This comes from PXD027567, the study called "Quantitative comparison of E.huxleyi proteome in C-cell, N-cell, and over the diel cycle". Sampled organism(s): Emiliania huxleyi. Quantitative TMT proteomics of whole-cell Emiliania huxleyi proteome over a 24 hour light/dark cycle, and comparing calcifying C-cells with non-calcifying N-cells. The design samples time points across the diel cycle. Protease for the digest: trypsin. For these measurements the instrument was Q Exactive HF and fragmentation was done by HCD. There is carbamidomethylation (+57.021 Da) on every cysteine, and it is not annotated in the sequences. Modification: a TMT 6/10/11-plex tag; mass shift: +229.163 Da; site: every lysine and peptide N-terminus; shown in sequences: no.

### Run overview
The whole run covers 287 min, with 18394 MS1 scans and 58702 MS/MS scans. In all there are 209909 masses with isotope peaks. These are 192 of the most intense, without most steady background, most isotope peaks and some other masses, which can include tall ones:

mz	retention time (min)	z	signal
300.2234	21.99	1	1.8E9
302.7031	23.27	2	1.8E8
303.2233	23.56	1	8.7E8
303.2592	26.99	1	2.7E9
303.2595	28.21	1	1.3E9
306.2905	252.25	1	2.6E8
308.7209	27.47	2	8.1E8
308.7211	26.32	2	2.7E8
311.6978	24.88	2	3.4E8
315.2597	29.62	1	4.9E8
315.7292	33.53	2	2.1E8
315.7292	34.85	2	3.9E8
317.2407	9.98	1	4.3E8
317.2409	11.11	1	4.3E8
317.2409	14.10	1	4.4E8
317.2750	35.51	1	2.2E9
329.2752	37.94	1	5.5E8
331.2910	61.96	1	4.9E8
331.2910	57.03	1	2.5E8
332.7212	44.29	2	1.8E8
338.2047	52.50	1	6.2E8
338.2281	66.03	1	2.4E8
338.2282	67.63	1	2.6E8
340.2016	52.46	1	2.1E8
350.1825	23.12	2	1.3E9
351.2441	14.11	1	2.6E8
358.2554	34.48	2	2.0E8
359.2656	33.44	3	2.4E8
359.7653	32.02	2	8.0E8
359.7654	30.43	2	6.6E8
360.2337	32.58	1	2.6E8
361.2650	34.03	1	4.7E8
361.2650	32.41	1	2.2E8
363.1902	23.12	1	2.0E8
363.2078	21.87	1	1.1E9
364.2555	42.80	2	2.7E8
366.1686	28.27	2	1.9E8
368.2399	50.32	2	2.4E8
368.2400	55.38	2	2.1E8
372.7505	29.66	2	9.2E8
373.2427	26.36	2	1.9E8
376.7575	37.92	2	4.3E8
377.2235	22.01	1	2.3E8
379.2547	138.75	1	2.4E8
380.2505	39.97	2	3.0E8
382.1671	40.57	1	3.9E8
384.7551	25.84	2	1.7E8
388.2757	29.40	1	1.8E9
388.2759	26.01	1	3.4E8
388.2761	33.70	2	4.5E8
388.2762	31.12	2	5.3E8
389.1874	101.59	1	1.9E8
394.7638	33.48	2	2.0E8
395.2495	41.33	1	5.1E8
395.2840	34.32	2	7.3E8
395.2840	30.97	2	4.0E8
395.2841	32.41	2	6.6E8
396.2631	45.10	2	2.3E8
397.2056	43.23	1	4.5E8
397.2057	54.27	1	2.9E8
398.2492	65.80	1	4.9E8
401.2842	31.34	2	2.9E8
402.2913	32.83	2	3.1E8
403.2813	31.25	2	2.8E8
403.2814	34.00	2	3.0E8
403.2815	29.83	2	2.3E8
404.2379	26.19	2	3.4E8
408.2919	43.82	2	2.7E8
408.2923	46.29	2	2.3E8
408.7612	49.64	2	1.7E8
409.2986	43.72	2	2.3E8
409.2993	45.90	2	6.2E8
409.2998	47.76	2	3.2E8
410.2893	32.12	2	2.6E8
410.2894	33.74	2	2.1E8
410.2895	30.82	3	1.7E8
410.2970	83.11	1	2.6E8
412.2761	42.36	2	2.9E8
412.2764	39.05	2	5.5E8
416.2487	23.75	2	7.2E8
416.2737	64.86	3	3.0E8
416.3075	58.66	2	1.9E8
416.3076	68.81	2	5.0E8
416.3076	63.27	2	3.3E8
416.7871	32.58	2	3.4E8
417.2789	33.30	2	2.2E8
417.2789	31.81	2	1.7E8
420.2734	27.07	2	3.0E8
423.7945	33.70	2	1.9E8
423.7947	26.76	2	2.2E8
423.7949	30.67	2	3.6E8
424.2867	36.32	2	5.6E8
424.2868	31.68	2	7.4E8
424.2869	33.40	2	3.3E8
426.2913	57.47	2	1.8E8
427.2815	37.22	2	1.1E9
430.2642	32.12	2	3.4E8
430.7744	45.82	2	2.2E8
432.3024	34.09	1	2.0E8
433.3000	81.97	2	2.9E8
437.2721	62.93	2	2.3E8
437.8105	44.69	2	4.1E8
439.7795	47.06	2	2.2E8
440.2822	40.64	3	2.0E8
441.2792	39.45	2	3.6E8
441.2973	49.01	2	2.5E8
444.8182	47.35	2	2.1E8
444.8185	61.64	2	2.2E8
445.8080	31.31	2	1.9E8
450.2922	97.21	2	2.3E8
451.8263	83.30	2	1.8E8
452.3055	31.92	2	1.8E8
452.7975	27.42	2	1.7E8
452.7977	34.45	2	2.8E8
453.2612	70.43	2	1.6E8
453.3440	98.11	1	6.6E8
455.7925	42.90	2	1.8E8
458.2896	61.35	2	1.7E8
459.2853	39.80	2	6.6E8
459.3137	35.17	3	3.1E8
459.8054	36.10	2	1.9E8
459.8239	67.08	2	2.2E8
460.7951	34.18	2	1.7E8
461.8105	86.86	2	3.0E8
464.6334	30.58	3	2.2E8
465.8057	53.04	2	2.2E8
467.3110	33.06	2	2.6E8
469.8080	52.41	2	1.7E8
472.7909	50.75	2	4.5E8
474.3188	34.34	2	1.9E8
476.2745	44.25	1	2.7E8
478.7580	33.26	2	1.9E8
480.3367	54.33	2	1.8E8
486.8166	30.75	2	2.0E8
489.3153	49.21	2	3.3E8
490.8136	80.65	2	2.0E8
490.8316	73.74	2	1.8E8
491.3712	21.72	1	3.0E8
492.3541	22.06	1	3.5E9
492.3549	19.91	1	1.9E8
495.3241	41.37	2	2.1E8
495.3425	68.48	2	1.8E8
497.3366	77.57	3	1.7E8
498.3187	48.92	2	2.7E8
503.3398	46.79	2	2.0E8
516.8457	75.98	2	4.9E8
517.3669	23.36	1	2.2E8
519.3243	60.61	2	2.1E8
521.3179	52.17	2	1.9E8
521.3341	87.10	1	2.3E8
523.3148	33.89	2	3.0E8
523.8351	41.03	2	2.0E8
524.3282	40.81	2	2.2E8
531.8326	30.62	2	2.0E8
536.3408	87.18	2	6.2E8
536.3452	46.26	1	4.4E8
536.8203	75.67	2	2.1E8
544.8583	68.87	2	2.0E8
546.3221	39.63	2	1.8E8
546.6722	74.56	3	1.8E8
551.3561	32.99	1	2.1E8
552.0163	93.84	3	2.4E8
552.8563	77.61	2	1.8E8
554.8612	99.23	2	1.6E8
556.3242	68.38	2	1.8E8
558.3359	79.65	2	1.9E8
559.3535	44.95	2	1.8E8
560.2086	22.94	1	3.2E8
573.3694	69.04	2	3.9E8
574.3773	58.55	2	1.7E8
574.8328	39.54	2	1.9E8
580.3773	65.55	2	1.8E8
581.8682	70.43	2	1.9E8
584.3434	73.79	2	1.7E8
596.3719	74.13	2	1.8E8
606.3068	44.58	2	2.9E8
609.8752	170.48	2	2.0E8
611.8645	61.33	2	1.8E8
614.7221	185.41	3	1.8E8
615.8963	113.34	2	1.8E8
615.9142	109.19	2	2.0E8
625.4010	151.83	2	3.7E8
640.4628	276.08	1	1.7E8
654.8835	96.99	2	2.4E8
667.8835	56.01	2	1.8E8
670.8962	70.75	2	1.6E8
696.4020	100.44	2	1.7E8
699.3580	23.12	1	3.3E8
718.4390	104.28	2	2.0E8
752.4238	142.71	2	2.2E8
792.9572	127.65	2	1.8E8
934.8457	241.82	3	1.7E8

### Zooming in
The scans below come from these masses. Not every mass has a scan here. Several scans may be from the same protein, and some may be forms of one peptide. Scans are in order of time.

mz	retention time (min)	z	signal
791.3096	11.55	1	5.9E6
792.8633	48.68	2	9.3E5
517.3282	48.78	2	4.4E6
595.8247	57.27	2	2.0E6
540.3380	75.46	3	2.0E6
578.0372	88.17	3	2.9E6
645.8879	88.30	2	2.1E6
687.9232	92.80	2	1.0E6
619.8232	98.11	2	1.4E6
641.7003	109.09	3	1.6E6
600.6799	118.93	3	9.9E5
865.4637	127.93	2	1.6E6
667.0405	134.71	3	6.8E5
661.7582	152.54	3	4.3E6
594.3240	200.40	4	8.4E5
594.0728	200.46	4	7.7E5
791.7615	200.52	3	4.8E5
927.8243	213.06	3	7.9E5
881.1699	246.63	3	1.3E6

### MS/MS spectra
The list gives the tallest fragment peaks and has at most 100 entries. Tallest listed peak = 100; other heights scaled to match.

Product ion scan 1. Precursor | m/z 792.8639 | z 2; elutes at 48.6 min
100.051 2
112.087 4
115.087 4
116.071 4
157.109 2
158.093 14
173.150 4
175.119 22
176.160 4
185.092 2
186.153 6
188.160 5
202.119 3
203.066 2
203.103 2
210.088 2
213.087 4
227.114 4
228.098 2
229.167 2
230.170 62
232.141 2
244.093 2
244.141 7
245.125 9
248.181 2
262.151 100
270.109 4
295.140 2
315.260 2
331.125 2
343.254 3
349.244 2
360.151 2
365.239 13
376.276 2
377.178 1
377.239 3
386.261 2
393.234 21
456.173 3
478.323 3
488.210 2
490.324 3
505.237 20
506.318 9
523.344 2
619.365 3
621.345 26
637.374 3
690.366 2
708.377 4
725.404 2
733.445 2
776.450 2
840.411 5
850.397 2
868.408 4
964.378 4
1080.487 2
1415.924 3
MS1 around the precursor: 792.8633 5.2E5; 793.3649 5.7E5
Top hit: YLDSCPDGADSR, probability 0.99
From: Cdc2-like protein serine/threonine kinase (CDKA, R1ECC9)
Fragment matches:
y(2)	262.151
whole tag	230.170
b(3)	621.345
y(1)	175.119
b(1)	393.234
y(5)	505.237
y(1)-NH3	158.093
a(1)	365.239
y(2)-NH3	245.125
b(2)	506.318
y(2)-H2O	244.141
a(5)	840.411
internal PD	213.087
y(9)	964.378
internal PDG	270.109
immonium R-NH3	112.087
b(4)	708.377
b(5)	868.408
a(2)	478.323
internal PDGAD	456.173
b(7)	1080.487
b(5)-H2O	850.397
internal PD-CO	185.092
internal DS	203.066
y(3)-NH3	360.151
internal DGA	244.093
internal GADS	331.125
b(4)-H2O	690.366
y(1)-H2O	157.109
y(5)-NH3	488.210
y(3)	377.178

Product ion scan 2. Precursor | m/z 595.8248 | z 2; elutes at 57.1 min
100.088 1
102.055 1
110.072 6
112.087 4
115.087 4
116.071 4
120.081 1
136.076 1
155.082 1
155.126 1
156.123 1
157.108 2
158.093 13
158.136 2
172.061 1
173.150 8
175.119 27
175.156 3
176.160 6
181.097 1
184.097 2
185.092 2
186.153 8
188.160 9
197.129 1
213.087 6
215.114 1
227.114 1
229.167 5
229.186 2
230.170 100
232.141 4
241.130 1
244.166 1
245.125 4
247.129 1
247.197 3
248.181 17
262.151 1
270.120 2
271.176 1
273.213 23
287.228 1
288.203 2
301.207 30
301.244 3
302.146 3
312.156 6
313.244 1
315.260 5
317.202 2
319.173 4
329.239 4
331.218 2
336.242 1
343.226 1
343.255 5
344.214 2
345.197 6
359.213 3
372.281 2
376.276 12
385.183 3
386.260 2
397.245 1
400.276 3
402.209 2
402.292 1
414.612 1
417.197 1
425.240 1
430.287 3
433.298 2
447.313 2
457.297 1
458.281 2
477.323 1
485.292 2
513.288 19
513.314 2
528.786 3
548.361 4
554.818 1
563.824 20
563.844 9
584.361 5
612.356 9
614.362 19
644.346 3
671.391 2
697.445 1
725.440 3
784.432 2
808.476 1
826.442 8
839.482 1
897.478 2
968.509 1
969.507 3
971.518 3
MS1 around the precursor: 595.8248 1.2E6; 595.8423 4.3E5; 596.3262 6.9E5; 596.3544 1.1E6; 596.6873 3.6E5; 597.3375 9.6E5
Top hit: APDVLM[Oxidation]GSR, probability 0.99
From: Cdc2-like protein serine/threonine kinase (CDKA, R1ECC9)
Fragment matches:
whole tag	230.170
b(1)	301.207
y(1)	175.119
a(1)	273.213
precursor-CH4SO²⁺	563.824
b(3)	513.288
y(6)-CH4SO	614.362
y(1)-NH3	158.093
b(4)	612.356
y(8)-CH4SO	826.442
internal PDV	312.156
a(4)	584.361
immonium R-NH3	112.087
y(3)	319.173
y(2)-NH3	245.125
b(5)	725.440
y(3)-NH3	302.146
y(1)-H2O	157.108
y(4)-CH4SO	402.209
a(3)	485.292
b(6)-CH4SO	808.476
internal PDVL	425.240
y(2)	262.151
a(5)	697.445

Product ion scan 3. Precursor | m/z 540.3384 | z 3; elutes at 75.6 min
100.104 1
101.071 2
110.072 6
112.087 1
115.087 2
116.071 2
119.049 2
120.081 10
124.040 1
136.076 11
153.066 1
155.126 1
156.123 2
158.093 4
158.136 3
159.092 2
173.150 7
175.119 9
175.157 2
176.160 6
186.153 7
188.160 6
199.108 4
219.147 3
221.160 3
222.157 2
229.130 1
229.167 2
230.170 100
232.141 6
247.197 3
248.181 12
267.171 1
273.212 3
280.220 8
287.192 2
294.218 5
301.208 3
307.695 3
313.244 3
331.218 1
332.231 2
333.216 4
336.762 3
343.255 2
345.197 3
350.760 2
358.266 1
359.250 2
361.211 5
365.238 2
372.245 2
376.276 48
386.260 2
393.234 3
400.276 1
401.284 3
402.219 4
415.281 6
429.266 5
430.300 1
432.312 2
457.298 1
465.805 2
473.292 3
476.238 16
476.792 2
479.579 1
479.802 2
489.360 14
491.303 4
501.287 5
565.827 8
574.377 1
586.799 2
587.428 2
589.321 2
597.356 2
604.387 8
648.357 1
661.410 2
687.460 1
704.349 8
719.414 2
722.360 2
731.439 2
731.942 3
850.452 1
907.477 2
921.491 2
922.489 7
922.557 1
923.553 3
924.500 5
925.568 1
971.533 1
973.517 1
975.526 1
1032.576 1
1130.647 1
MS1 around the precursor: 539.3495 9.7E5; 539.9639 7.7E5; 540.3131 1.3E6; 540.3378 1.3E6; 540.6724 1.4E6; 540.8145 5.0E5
Top hit: KLEEGDLK, probability 0.99
From: ABC1 atypical kinase-like domain-containing protein (EHUX00137_LOCUS12961, A0A7S3S2W0)
Fragment matches:
whole tag	230.170
y(1)	376.276
y(2)	489.360
y(3)	604.387
b(6)²⁺	565.827
b(3)²⁺	415.281
b(1)²⁺	294.218
b(2)²⁺	350.760
b(4)²⁺	479.802
y(4)	661.410
y(1)-NH3	359.250
b(1)	587.428
b(6)	1130.647
y(7)	1032.576
y(1)-H2O	358.266

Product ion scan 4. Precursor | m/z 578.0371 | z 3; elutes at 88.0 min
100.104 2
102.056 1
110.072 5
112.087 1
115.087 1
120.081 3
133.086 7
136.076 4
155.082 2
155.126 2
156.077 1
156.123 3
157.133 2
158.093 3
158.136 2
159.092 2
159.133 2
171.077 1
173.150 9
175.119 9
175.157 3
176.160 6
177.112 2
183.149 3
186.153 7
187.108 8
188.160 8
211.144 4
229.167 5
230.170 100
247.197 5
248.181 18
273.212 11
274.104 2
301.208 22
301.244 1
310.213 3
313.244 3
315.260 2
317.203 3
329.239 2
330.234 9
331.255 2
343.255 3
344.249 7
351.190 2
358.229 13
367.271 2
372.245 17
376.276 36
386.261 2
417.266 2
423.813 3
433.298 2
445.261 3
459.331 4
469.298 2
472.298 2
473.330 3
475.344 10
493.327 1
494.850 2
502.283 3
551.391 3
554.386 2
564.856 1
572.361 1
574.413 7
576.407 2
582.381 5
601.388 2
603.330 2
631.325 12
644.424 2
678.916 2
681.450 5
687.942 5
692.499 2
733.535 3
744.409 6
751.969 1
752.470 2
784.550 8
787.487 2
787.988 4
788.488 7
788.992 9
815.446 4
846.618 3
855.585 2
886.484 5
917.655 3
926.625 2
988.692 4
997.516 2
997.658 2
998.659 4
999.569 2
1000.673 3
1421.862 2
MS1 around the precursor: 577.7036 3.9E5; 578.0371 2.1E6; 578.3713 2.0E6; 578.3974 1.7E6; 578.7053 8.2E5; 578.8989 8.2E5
Top hit: QSGELAALKK, probability 0.99
From: Cdc2-like protein serine/threonine kinase (CDKA, R1ECC9)
Fragment matches:
whole tag	230.170
y(1)	376.276
b(1)	358.229
b(4)	631.325
a(1)	330.234
b(5)	744.409
y(9)²⁺	687.942
b(7)	886.484
y(4)²⁺	459.331
b(6)	815.446
y(5)	988.692
y(6)²⁺	551.391
y(4)	917.655
b(2)	445.261
b(3)	502.283
y(3)	846.618
y(2)	733.535
y(3)²⁺	423.813
y(2)²⁺	367.271
y(5)²⁺	494.850
internal SGE	274.104
a(4)	603.330
y(8)²⁺	644.424
a(2)	417.266
b(8)	999.569
b(9)²⁺	678.916
precursor-NH3³⁺	572.361
immonium E	102.056

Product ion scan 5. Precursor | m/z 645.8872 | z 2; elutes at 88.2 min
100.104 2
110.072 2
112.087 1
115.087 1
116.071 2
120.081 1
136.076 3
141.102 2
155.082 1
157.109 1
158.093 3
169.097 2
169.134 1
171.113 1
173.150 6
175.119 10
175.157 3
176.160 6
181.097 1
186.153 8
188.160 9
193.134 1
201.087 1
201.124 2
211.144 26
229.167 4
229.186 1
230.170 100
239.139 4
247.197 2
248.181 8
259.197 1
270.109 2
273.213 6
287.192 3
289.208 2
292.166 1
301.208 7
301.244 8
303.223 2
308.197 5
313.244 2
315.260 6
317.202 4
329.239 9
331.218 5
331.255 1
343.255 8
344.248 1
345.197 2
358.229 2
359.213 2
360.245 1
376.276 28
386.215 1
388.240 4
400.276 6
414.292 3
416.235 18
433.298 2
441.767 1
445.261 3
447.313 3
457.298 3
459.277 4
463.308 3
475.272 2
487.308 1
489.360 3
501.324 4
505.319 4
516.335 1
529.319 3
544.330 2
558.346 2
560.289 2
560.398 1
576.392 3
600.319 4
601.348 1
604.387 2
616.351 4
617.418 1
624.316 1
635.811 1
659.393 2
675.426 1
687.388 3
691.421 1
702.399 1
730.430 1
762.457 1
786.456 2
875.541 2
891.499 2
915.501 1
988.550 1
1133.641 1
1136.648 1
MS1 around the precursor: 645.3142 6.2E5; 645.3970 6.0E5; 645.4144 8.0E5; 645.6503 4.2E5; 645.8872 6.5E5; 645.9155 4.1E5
Top hit: ADLSAVEK, probability 0.99
From: Uncharacterized protein (EMIHUDRAFT_453644, R1BB58)
Fragment matches:
whole tag	230.170
y(1)	376.276
b(2)	416.235
b(1)	301.208
a(1)	273.213
b(4)	616.351
a(2)	388.240
a(3)	501.324
y(2)	505.319
b(5)	687.388
b(3)	529.319
y(6)	875.541
y(3)	604.387
b(6)	786.456
a(5)	659.393
y(5)	762.457
b(7)	915.501
y(4)	675.426
y(2)-H2O	487.308

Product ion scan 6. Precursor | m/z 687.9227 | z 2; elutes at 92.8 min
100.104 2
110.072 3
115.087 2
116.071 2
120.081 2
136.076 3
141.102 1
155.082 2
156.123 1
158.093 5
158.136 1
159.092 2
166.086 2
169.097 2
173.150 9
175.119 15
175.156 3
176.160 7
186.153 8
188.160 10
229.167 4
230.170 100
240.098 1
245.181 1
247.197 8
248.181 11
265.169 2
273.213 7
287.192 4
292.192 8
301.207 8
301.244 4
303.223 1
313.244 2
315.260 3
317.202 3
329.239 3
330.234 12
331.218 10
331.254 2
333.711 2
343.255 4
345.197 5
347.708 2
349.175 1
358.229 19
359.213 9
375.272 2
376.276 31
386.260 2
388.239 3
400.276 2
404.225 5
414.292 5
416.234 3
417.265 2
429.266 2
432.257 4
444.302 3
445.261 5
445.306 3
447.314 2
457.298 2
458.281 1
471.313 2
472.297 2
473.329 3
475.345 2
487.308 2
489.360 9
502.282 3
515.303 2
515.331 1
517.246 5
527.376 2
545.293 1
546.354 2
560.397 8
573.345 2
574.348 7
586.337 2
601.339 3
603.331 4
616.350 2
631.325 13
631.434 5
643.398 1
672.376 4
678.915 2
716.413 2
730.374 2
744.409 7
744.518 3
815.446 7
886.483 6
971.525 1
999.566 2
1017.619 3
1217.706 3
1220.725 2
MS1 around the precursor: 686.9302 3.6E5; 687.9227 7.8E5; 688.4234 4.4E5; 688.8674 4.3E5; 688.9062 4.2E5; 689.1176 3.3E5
Compared with scan 4, this peptide measures about 357.26 Da lighter. Recurring here: that scan's b(2), b(3), b(4), b(5), b(6), b(7), b(8) and y(1). Moved by the same mass: that scan's y(3) to 489.360 (y(2) here), y(4) to 560.397 (y(3) here), y(5) to 631.434 (y(4) here).
Top hit: QSGELAALK, probability 0.99
From: Cdc2-like protein serine/threonine kinase (CDKA, R1ECC9)
Fragment matches:
whole tag	230.170
y(1)	376.276
b(1)	358.229
b(4)	631.325
a(1)	330.234
y(2)	489.360
y(3)	560.397
b(5)	744.409
b(6)	815.446
b(7)	886.483
y(4)	631.434
b(2)	445.261
a(4)	603.331
b(3)	502.282
y(8)	1017.619
y(5)	744.518
a(2)	417.265
a(5)	716.413
b(8)	999.566
precursor-H2O²⁺	678.915

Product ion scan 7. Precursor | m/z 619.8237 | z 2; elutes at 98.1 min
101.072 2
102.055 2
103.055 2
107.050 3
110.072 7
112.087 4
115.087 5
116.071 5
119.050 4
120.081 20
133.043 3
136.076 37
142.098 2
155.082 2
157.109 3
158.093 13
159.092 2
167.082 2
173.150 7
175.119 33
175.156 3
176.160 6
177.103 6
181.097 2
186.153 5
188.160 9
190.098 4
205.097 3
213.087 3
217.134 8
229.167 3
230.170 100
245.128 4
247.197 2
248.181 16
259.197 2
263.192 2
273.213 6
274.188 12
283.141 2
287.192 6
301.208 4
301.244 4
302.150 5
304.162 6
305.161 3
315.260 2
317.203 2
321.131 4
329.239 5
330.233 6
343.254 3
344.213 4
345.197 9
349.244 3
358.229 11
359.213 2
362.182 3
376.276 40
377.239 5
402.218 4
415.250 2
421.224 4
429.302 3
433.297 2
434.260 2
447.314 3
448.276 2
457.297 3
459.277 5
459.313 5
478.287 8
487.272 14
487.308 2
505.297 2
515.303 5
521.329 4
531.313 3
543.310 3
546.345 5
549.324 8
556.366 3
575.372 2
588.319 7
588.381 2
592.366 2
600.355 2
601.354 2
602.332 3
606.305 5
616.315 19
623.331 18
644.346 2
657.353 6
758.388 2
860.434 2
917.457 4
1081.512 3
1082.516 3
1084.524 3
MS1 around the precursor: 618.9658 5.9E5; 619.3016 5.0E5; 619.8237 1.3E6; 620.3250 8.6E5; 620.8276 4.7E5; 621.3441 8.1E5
Top hit: GAEEPFGFR, probability 0.99
From: peptidylprolyl isomerase (EMIHUDRAFT_57979, R1D7S6)
Fragment matches:
whole tag	230.170
y(1)	175.119
immonium F	120.081
b(4)	616.315
y(5)	623.331
b(3)	487.272
y(1)-NH3	158.093
b(2)	358.229
a(4)	588.319
a(2)	330.233
b(1)	287.192
a(3)	459.277
y(5)-NH3	606.305
internal PFG	302.150
immonium R-NH3	112.087
b(7)	917.457
y(3)-NH3	362.182
y(1)-H2O	157.109
y(2)-NH3	305.161
b(6)	860.434
a(1)	259.197
immonium E	102.055

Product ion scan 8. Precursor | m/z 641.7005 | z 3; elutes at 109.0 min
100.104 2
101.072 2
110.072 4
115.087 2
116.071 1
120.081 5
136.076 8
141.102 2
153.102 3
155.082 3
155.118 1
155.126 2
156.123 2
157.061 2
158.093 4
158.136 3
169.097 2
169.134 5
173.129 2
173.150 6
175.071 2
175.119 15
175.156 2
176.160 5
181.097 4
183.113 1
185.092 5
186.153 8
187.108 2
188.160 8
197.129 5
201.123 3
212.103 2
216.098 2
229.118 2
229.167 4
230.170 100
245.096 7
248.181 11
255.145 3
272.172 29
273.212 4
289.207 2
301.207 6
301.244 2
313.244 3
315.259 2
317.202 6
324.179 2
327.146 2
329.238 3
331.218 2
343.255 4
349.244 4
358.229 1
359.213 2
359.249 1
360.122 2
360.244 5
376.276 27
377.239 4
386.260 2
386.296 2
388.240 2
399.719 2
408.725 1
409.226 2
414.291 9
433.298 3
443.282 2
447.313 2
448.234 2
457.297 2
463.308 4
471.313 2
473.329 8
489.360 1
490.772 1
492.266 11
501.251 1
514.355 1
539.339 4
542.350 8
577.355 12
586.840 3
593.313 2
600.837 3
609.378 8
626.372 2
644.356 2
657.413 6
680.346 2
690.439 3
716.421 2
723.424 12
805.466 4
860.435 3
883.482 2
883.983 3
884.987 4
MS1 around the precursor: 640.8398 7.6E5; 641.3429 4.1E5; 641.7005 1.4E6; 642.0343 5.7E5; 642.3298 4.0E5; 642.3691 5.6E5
Top hit: FDTSYKPSYK, probability 0.99
From: peptidylprolyl isomerase (EMIHUDRAFT_57979, R1D7S6)
Fragment matches:
whole tag	230.170
y(1)	376.276
y(4)	723.424
b(2)	492.266
immonium Y	136.076
immonium F	120.081
b(1)	377.239
y(2)	539.339
a(1)	349.244
b(6)²⁺	600.837
y(8)²⁺	716.421
b(3)	593.313
y(3)	626.372
b(4)	680.346
y(1)-NH3	359.249

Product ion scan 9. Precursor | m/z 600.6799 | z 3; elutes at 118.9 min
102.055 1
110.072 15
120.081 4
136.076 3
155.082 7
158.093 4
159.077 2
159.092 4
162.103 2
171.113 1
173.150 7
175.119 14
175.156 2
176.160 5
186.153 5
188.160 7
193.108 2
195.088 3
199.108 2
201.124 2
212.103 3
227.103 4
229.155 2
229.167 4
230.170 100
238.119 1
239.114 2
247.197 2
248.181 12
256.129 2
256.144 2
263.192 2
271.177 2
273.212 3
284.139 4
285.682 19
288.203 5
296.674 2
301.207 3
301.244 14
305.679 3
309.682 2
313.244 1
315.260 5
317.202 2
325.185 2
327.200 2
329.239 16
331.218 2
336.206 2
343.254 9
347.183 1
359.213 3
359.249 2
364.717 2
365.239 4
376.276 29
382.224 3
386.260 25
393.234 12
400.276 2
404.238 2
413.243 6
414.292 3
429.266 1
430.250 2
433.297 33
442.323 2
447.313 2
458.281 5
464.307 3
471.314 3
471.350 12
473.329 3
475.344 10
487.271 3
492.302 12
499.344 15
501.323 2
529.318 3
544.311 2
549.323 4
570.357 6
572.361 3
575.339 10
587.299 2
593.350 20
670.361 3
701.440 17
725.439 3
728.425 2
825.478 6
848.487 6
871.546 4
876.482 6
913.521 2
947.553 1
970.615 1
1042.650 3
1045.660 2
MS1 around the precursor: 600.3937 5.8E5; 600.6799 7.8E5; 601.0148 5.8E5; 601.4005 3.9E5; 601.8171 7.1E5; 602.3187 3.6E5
Top hit: YVTPWVPGTHGK, probability 0.99
From: Pre-mRNA-splicing factor 38 (EMIHUDRAFT_463382, R1CRP3)
Fragment matches:
whole tag	230.170
y(2)	433.297
y(1)	376.276
b(3)	593.350
y(3)²⁺	285.682
immonium H	110.072
b(1)	393.234
b(2)	492.302
b(3)-H2O	575.339
y(6)	825.478
b(5)	876.482
y(6)²⁺	413.243
y(3)	570.357
a(5)	848.487
immonium W	159.092
a(1)	365.239
a(2)	464.307
immonium Y	136.076
y(4)-H2O²⁺	327.200
y(5)²⁺	364.717
y(4)²⁺	336.206
internal PGT	256.129
y(6)-H2O²⁺	404.238
y(1)-NH3	359.249
y(5)	728.425
internal PGT-H2O	238.119

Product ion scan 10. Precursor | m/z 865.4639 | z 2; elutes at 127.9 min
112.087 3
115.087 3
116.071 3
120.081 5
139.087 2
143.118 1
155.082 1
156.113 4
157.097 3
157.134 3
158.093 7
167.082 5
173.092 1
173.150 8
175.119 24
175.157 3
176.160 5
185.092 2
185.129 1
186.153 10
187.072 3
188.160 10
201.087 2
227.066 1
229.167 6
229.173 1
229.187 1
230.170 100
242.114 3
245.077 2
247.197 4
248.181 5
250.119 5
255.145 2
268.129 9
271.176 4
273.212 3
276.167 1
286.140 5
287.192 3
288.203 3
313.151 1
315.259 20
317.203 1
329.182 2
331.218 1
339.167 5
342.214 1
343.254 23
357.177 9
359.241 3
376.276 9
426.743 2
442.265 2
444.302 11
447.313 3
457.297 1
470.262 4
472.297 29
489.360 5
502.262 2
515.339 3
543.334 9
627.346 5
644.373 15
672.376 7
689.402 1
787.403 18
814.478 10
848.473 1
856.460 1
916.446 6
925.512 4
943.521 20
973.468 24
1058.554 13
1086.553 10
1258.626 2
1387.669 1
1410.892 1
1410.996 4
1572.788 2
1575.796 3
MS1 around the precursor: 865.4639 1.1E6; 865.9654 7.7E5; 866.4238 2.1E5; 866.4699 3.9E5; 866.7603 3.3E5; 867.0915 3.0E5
Top hit: LEAEDEGIPSTAIR, probability 0.99
From: Cdc2-like protein serine/threonine kinase (CDKA, R1ECC9)
Fragment matches:
whole tag	230.170
b(2)	472.297
b(7)	973.468
y(1)	175.119
b(1)	343.254
y(9)	943.521
a(1)	315.259
b(5)	787.403
y(6)	644.373
y(10)	1058.554
a(2)	444.302
y(8)	814.478
b(8)	1086.553
internal PST-H2O	268.129
internal PSTA	357.177
b(3)	543.334
y(1)-NH3	158.093
b(4)	672.376
b(6)	916.446
y(6)-NH3	627.346
internal PST	286.140
internal PS-H2O	167.082
y(2)-NH3	271.176
y(9)-H2O	925.512
internal PSTAI	470.262
immonium R-NH3	112.087
y(3)	359.241
y(2)	288.203
internal AI-CO	157.134
a(3)	515.339
internal EG	187.072
internal PS-CO	157.097
internal PS	185.092
internal ED	245.077
y(12)	1258.626
internal EA	201.087
y(3)-NH3	342.214
internal TA	173.092
internal AI	185.129
internal TA-H2O	155.082
precursor-H2O²⁺	856.460
y(13)	1387.669
internal ED-H2O	227.066

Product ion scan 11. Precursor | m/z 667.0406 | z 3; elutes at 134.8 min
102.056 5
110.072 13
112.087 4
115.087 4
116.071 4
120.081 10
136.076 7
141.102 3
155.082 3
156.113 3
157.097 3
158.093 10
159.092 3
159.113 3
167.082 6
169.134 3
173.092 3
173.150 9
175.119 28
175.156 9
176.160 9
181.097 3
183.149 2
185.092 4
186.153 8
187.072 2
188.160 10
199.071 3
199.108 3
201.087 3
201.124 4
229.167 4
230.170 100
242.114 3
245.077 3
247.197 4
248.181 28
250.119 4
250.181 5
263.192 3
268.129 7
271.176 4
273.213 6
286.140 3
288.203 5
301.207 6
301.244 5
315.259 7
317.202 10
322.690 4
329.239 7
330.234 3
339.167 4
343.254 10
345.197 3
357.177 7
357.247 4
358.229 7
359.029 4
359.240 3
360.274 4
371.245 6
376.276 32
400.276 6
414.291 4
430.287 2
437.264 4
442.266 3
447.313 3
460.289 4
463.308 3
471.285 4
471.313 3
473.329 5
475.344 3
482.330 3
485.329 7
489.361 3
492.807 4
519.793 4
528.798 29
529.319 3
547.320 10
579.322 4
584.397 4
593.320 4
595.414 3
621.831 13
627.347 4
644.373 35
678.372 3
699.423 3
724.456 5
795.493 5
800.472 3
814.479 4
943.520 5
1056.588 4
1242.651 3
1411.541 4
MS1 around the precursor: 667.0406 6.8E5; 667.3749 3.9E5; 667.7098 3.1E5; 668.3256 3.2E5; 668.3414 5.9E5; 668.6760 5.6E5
Compared with scan 10, this peptide measures about 269.19 Da heavier. Recurring here: that scan's b(1), y(1), y(2), y(3), y(6), y(8) and y(9). Shifted by that mass: that scan's b(5) to 1056.588 (b(7) here), b(7) to 1242.651 (b(9) here).
Top hit: IRLEAEDEGIPSTAIR, probability 0.99
From: Cdc2-like protein serine/threonine kinase (CDKA, R1ECC9)
Fragment matches:
whole tag	230.170
y(6)	644.373
b(7)²⁺	528.798
y(1)	175.119
b(9)²⁺	621.831
b(1)	343.254
y(5)	547.320
y(1)-NH3	158.093
internal PSTA	357.177
a(1)	315.259
internal PST-H2O	268.129
b(4)²⁺	371.245
y(2)	288.203
b(4)-NH3	724.456
b(2)²⁺	250.181
immonium E	102.056
b(5)-NH3	795.493
y(9)	943.520
b(7)	1056.588
y(2)-NH3	271.176
y(6)-NH3	627.347
y(8)	814.479
y(4)	460.289
b(8)²⁺	593.320
b(6)²⁺	471.285
immonium R-NH3	112.087
b(7)-H2O²⁺	519.793
y(6)²⁺	322.690
b(10)²⁺	678.372
b(9)	1242.651
internal PST	286.140
b(2)-NH3	482.330
b(3)-NH3	595.414
y(3)	359.240

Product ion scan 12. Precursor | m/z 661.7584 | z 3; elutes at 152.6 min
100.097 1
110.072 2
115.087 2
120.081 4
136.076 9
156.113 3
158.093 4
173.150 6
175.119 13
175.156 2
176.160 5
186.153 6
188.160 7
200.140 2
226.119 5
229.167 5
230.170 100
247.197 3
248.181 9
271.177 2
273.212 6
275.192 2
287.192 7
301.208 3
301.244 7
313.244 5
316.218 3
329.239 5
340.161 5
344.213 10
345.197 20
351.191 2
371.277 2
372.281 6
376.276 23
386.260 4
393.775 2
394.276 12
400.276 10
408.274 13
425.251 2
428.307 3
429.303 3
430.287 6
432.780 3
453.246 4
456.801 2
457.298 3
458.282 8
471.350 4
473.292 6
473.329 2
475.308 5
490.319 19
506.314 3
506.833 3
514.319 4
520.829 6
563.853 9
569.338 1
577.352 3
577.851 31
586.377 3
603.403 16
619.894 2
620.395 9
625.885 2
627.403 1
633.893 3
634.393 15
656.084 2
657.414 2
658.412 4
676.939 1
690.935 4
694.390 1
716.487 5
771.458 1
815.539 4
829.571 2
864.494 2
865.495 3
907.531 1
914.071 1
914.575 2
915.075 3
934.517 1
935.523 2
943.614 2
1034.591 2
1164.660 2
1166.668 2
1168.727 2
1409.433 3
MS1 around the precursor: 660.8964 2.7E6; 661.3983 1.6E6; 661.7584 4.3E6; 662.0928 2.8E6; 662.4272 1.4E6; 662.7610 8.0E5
Top hit: DLKPQNLLINK, probability 0.99
From: Cdc2-like protein serine/threonine kinase (CDKA, R1ECC9)
Fragment matches:
whole tag	230.170
b(6)²⁺	577.851
y(1)	376.276
b(1)	345.197
y(2)	490.319
y(3)	603.403
b(7)²⁺	634.393
b(3)²⁺	408.274
b(2)	458.282
a(2)	430.287
y(2)-NH3	473.292
b(5)²⁺	520.829
y(4)	716.487
internal PQN	340.161
b(3)	815.539
b(8)²⁺	690.935
internal PQNL	453.246
y(3)-NH3	586.377
y(5)	829.571
y(8)	1168.727
y(6)	943.614
b(7)-NH3²⁺	625.885
b(4)²⁺	456.801
precursor-NH3³⁺	656.084
b(6)-NH3²⁺	569.338
Probably mixed in: NIGIGSYVLR [z=2] - y(1) 175.119, b(2) 457.298, b(3) 514.319, b(4) 627.403, y(6) 694.390, b(6) 771.458, y(8) 864.494, b(7) 934.517

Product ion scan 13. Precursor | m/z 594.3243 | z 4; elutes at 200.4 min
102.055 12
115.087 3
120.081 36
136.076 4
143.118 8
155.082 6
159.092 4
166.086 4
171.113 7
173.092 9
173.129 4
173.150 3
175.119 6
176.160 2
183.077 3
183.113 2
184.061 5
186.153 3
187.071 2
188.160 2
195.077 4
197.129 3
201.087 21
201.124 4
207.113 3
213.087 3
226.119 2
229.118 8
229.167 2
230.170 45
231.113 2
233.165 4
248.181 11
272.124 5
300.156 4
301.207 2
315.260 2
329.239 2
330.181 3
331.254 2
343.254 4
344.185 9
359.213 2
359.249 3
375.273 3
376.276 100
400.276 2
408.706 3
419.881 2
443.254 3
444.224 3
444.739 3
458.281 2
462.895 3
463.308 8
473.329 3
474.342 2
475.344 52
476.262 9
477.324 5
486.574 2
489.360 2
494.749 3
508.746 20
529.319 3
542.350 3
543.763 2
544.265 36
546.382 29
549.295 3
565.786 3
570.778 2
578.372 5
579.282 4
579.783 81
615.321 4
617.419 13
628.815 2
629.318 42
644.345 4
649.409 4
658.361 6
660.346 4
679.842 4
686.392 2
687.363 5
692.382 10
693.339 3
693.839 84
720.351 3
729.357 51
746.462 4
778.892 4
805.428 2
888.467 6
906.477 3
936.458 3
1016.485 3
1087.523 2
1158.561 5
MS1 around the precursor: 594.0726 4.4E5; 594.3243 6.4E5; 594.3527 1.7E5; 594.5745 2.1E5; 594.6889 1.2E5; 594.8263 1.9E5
Top hit: RDADEAEAAVEAVAEAAVK as its M+1 isotope, probability 0.99
From: Uncharacterized protein (EMIHUDRAFT_453644, R1BB58)
Fragment matches:
y(1)	376.276
b(11)²⁺	693.839
b(9)²⁺	579.783
y(2)	475.344
b(12)²⁺	729.357
whole tag	230.170
b(10)²⁺	629.318
b(8)²⁺	544.265
y(3)	546.382
internal EA	201.087
b(7)²⁺	508.746
y(4)	617.419
immonium E	102.055
b(4)²⁺	344.185
internal EA-CO	173.092
internal AV-CO	143.118
internal VE	229.118
internal AV	171.113
internal AEA	272.124
b(4)	687.363
b(9)	1158.561
internal AVE	300.156
internal VE-CO	201.124
b(13)²⁺	778.892
y(5)	746.462
internal EA-H2O	183.077
b(6)²⁺	444.224
b(5)²⁺	408.706
y(1)-NH3	359.249
b(12)-H2O²⁺	720.351
b(7)	1016.485
b(9)-H2O²⁺	570.778
internal DA	187.071
b(8)	1087.523

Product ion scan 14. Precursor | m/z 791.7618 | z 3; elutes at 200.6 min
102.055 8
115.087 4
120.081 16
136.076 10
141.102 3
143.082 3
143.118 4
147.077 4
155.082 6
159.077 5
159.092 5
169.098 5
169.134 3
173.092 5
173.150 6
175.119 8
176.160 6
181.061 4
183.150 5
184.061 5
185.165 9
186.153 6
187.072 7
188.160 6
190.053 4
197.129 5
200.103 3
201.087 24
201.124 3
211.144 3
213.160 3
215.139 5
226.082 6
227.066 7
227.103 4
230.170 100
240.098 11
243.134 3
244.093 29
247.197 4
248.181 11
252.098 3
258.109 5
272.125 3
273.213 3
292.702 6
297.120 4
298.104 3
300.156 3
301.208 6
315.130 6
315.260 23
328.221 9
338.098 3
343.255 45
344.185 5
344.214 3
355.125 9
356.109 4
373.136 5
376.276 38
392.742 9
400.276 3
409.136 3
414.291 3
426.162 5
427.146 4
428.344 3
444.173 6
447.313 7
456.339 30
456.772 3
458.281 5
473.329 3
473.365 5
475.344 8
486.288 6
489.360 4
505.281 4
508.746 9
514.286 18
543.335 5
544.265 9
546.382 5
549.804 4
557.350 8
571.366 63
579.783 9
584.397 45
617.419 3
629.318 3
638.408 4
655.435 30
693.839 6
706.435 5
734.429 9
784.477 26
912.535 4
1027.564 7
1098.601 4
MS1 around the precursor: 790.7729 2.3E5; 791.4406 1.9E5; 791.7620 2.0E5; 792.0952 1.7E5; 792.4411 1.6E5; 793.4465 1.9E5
Top hit: RDADEAEAAVEAVAEAAVK, probability 0.90
From: Uncharacterized protein (EMIHUDRAFT_453644, R1BB58)
Fragment matches:
whole tag	230.170
y(1)	376.276
b(9)²⁺	579.783
b(8)²⁺	544.265
b(7)²⁺	508.746
y(2)	475.344
immonium E	102.055
b(11)²⁺	693.839
b(4)²⁺	344.185
y(3)	546.382
y(4)	617.419
b(10)²⁺	629.318

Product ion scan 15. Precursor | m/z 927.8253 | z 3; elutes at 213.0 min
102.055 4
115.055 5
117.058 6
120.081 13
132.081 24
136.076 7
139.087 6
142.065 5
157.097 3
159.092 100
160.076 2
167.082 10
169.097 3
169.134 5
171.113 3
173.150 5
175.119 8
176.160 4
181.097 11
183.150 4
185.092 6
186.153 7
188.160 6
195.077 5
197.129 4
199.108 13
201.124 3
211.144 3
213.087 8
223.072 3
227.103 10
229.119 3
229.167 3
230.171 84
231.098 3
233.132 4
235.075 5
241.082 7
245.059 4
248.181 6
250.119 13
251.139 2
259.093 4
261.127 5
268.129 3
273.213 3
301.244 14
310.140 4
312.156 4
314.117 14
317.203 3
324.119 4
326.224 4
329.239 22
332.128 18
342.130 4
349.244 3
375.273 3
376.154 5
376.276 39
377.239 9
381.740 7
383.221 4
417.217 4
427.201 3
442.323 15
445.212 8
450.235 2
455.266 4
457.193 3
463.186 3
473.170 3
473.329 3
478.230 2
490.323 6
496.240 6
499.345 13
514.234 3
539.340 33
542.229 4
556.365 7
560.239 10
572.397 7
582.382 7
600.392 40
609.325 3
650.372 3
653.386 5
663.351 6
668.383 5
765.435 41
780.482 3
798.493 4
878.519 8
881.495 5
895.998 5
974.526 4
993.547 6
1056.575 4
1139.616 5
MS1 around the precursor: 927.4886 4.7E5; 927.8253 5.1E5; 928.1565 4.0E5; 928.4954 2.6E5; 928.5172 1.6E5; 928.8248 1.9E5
Top hit: VLGTPTEETWPSM[Oxidation]IDLPEYK as its M+1 isotope, probability 0.95
From: Cdc2-like protein serine/threonine kinase (CDKA, R1ECC9)
Fragment matches:
immonium W	159.092
whole tag	230.171
y(4)	765.435
b(4)	600.392
y(1)	376.276
y(2)	539.340
b(1)	329.239
internal PSM[Oxidation]	332.128
b(2)	442.323
a(1)	301.244
internal PSM[Oxidation]-H2O	314.117
internal TP	199.108
b(3)	499.345
internal TP-H2O	181.097
internal PSM[Oxidation]ID	560.239
internal PE	227.103
internal PS-H2O	167.082
internal PSM[Oxidation]I	445.212
internal TE-H2O	213.087
y(5)	878.519
a(4)	572.397
internal EE-H2O	241.082
b(4)-H2O	582.382
immonium Y	136.076
internal PS	185.092
y(6)	993.547
internal M[Oxidation]ID	376.154
internal M[Oxidation]I	261.127
internal SM[Oxidation]	235.075
b(9)-H2O	1139.616
y(3)	668.383
y(4)²⁺	383.221
b(8)	1056.575
b(6)	798.493
immonium E	102.055
internal EE	259.093
internal LP-CO	183.150
internal M[Oxidation]I-CO	233.132
internal ETWP	514.234
internal PS-CO	157.097
b(6)-H2O	780.482
internal ID	229.119
internal TE	231.098
internal LG	171.113
internal PTEE	457.193
internal ID-CO	201.124
y(3)-H2O	650.372
internal LP	211.144
internal SM[Oxidation]ID	463.186

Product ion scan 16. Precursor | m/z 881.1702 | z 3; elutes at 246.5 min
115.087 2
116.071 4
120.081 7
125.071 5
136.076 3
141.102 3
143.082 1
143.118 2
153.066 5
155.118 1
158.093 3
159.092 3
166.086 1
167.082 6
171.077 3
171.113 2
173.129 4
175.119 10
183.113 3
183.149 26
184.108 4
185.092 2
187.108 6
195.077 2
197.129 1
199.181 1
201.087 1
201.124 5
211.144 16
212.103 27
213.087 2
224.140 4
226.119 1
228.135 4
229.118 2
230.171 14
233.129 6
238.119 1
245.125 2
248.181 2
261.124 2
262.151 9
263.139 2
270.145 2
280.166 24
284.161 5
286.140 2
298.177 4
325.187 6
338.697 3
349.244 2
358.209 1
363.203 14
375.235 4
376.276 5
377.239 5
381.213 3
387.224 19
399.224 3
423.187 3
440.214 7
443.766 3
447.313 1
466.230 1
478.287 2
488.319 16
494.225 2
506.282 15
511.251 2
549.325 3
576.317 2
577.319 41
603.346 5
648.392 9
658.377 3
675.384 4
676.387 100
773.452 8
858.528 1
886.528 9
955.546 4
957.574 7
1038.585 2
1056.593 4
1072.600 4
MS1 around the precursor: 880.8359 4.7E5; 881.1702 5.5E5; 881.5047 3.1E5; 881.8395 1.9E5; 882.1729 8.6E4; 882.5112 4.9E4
Top hit: FEAVPLSTVAPNLDALGLDLLSR as its M+1 isotope, probability 0.99
From: Cdc2-like protein serine/threonine kinase (CDKA, R1ECC9)
Fragment matches:
b(4)	676.387
b(3)	577.319
internal PN	212.103
internal PL-CO	183.149
internal PLS-H2O	280.166
internal PL	211.144
y(4)	488.319
b(2)	506.282
whole tag	230.171
y(1)	175.119
b(6)	886.528
y(2)	262.151
a(4)	648.392
y(9)	957.574
internal PNLD	440.214
immonium F	120.081
internal PNL	325.187
b(1)	377.239
y(5)	603.346
internal LS	201.124
b(8)-H2O	1056.593
internal PN-CO	184.108
internal PLS	298.177
y(10)	1072.600
internal NL	228.135
b(7)-H2O	955.546
internal LS-CO	173.129
y(3)	375.235
a(3)	549.325
y(1)-NH3	158.093
b(4)-H2O	658.377
internal LS-H2O	183.113
internal PLST	399.224
internal GLD	286.140
a(1)	349.244
y(2)-NH3	245.125
internal AV	171.113
internal PNLDA	511.251
internal LD	229.118
internal AV-CO	143.118
a(2)	478.287
a(6)	858.528
y(3)-NH3	358.209
internal VP	197.129
internal EA	201.087

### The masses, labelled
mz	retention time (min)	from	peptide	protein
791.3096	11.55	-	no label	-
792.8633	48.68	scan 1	YLDSCPDGADSR	CDKA
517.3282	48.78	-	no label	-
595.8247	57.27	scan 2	APDVLM[Oxidation]GSR	CDKA
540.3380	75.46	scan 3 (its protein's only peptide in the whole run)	KLEEGDLK	ABC1 atypical kinase-like domain-containing protein (A0A7S3S2W0) (rests on one peptide)
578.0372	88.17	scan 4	QSGELAALKK	CDKA
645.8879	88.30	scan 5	ADLSAVEK	Uncharacterized protein (R1BB58)
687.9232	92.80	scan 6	QSGELAALK	CDKA
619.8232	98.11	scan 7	GAEEPFGFR	peptidylprolyl isomerase (R1D7S6)
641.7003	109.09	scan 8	FDTSYKPSYK	peptidylprolyl isomerase (R1D7S6)
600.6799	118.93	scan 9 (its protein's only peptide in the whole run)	YVTPWVPGTHGK	Pre-mRNA-splicing factor 38 (R1CRP3) (rests on one peptide)
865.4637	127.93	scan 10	LEAEDEGIPSTAIR	CDKA
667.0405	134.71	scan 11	IRLEAEDEGIPSTAIR	CDKA
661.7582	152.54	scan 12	DLKPQNLLINK	CDKA
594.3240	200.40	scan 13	RDADEAEAAVEAVAEAAVK as its M+1 isotope	Uncharacterized protein (R1BB58)
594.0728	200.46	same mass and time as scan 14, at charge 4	RDADEAEAAVEAVAEAAVK	Uncharacterized protein (R1BB58)
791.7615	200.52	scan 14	RDADEAEAAVEAVAEAAVK	Uncharacterized protein (R1BB58)
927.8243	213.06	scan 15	VLGTPTEETWPSM[Oxidation]IDLPEYK as its M+1 isotope	CDKA
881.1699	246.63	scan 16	FEAVPLSTVAPNLDALGLDLLSR as its M+1 isotope	CDKA

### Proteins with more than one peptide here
- Scans 1, 2, 4, 6, 10, 11, 12, 15 and 16: 9 peptides of Cdc2-like protein serine/threonine kinase (CDKA, R1ECC9). These scans cover residues 25-50, 90-101, 126-136, 169-177, 217-236 and 242-264 of its 303 residues.
- Scans 5, 13 and 14: 2 peptides of Uncharacterized protein (EMIHUDRAFT_453644, R1BB58). These scans cover residues 72-79 and 134-152 of its 341 residues.
- Scans 7 and 8: 2 peptides of peptidylprolyl isomerase (EMIHUDRAFT_57979, R1D7S6). These scans cover residues 38-47 and 52-60 of its 117 residues.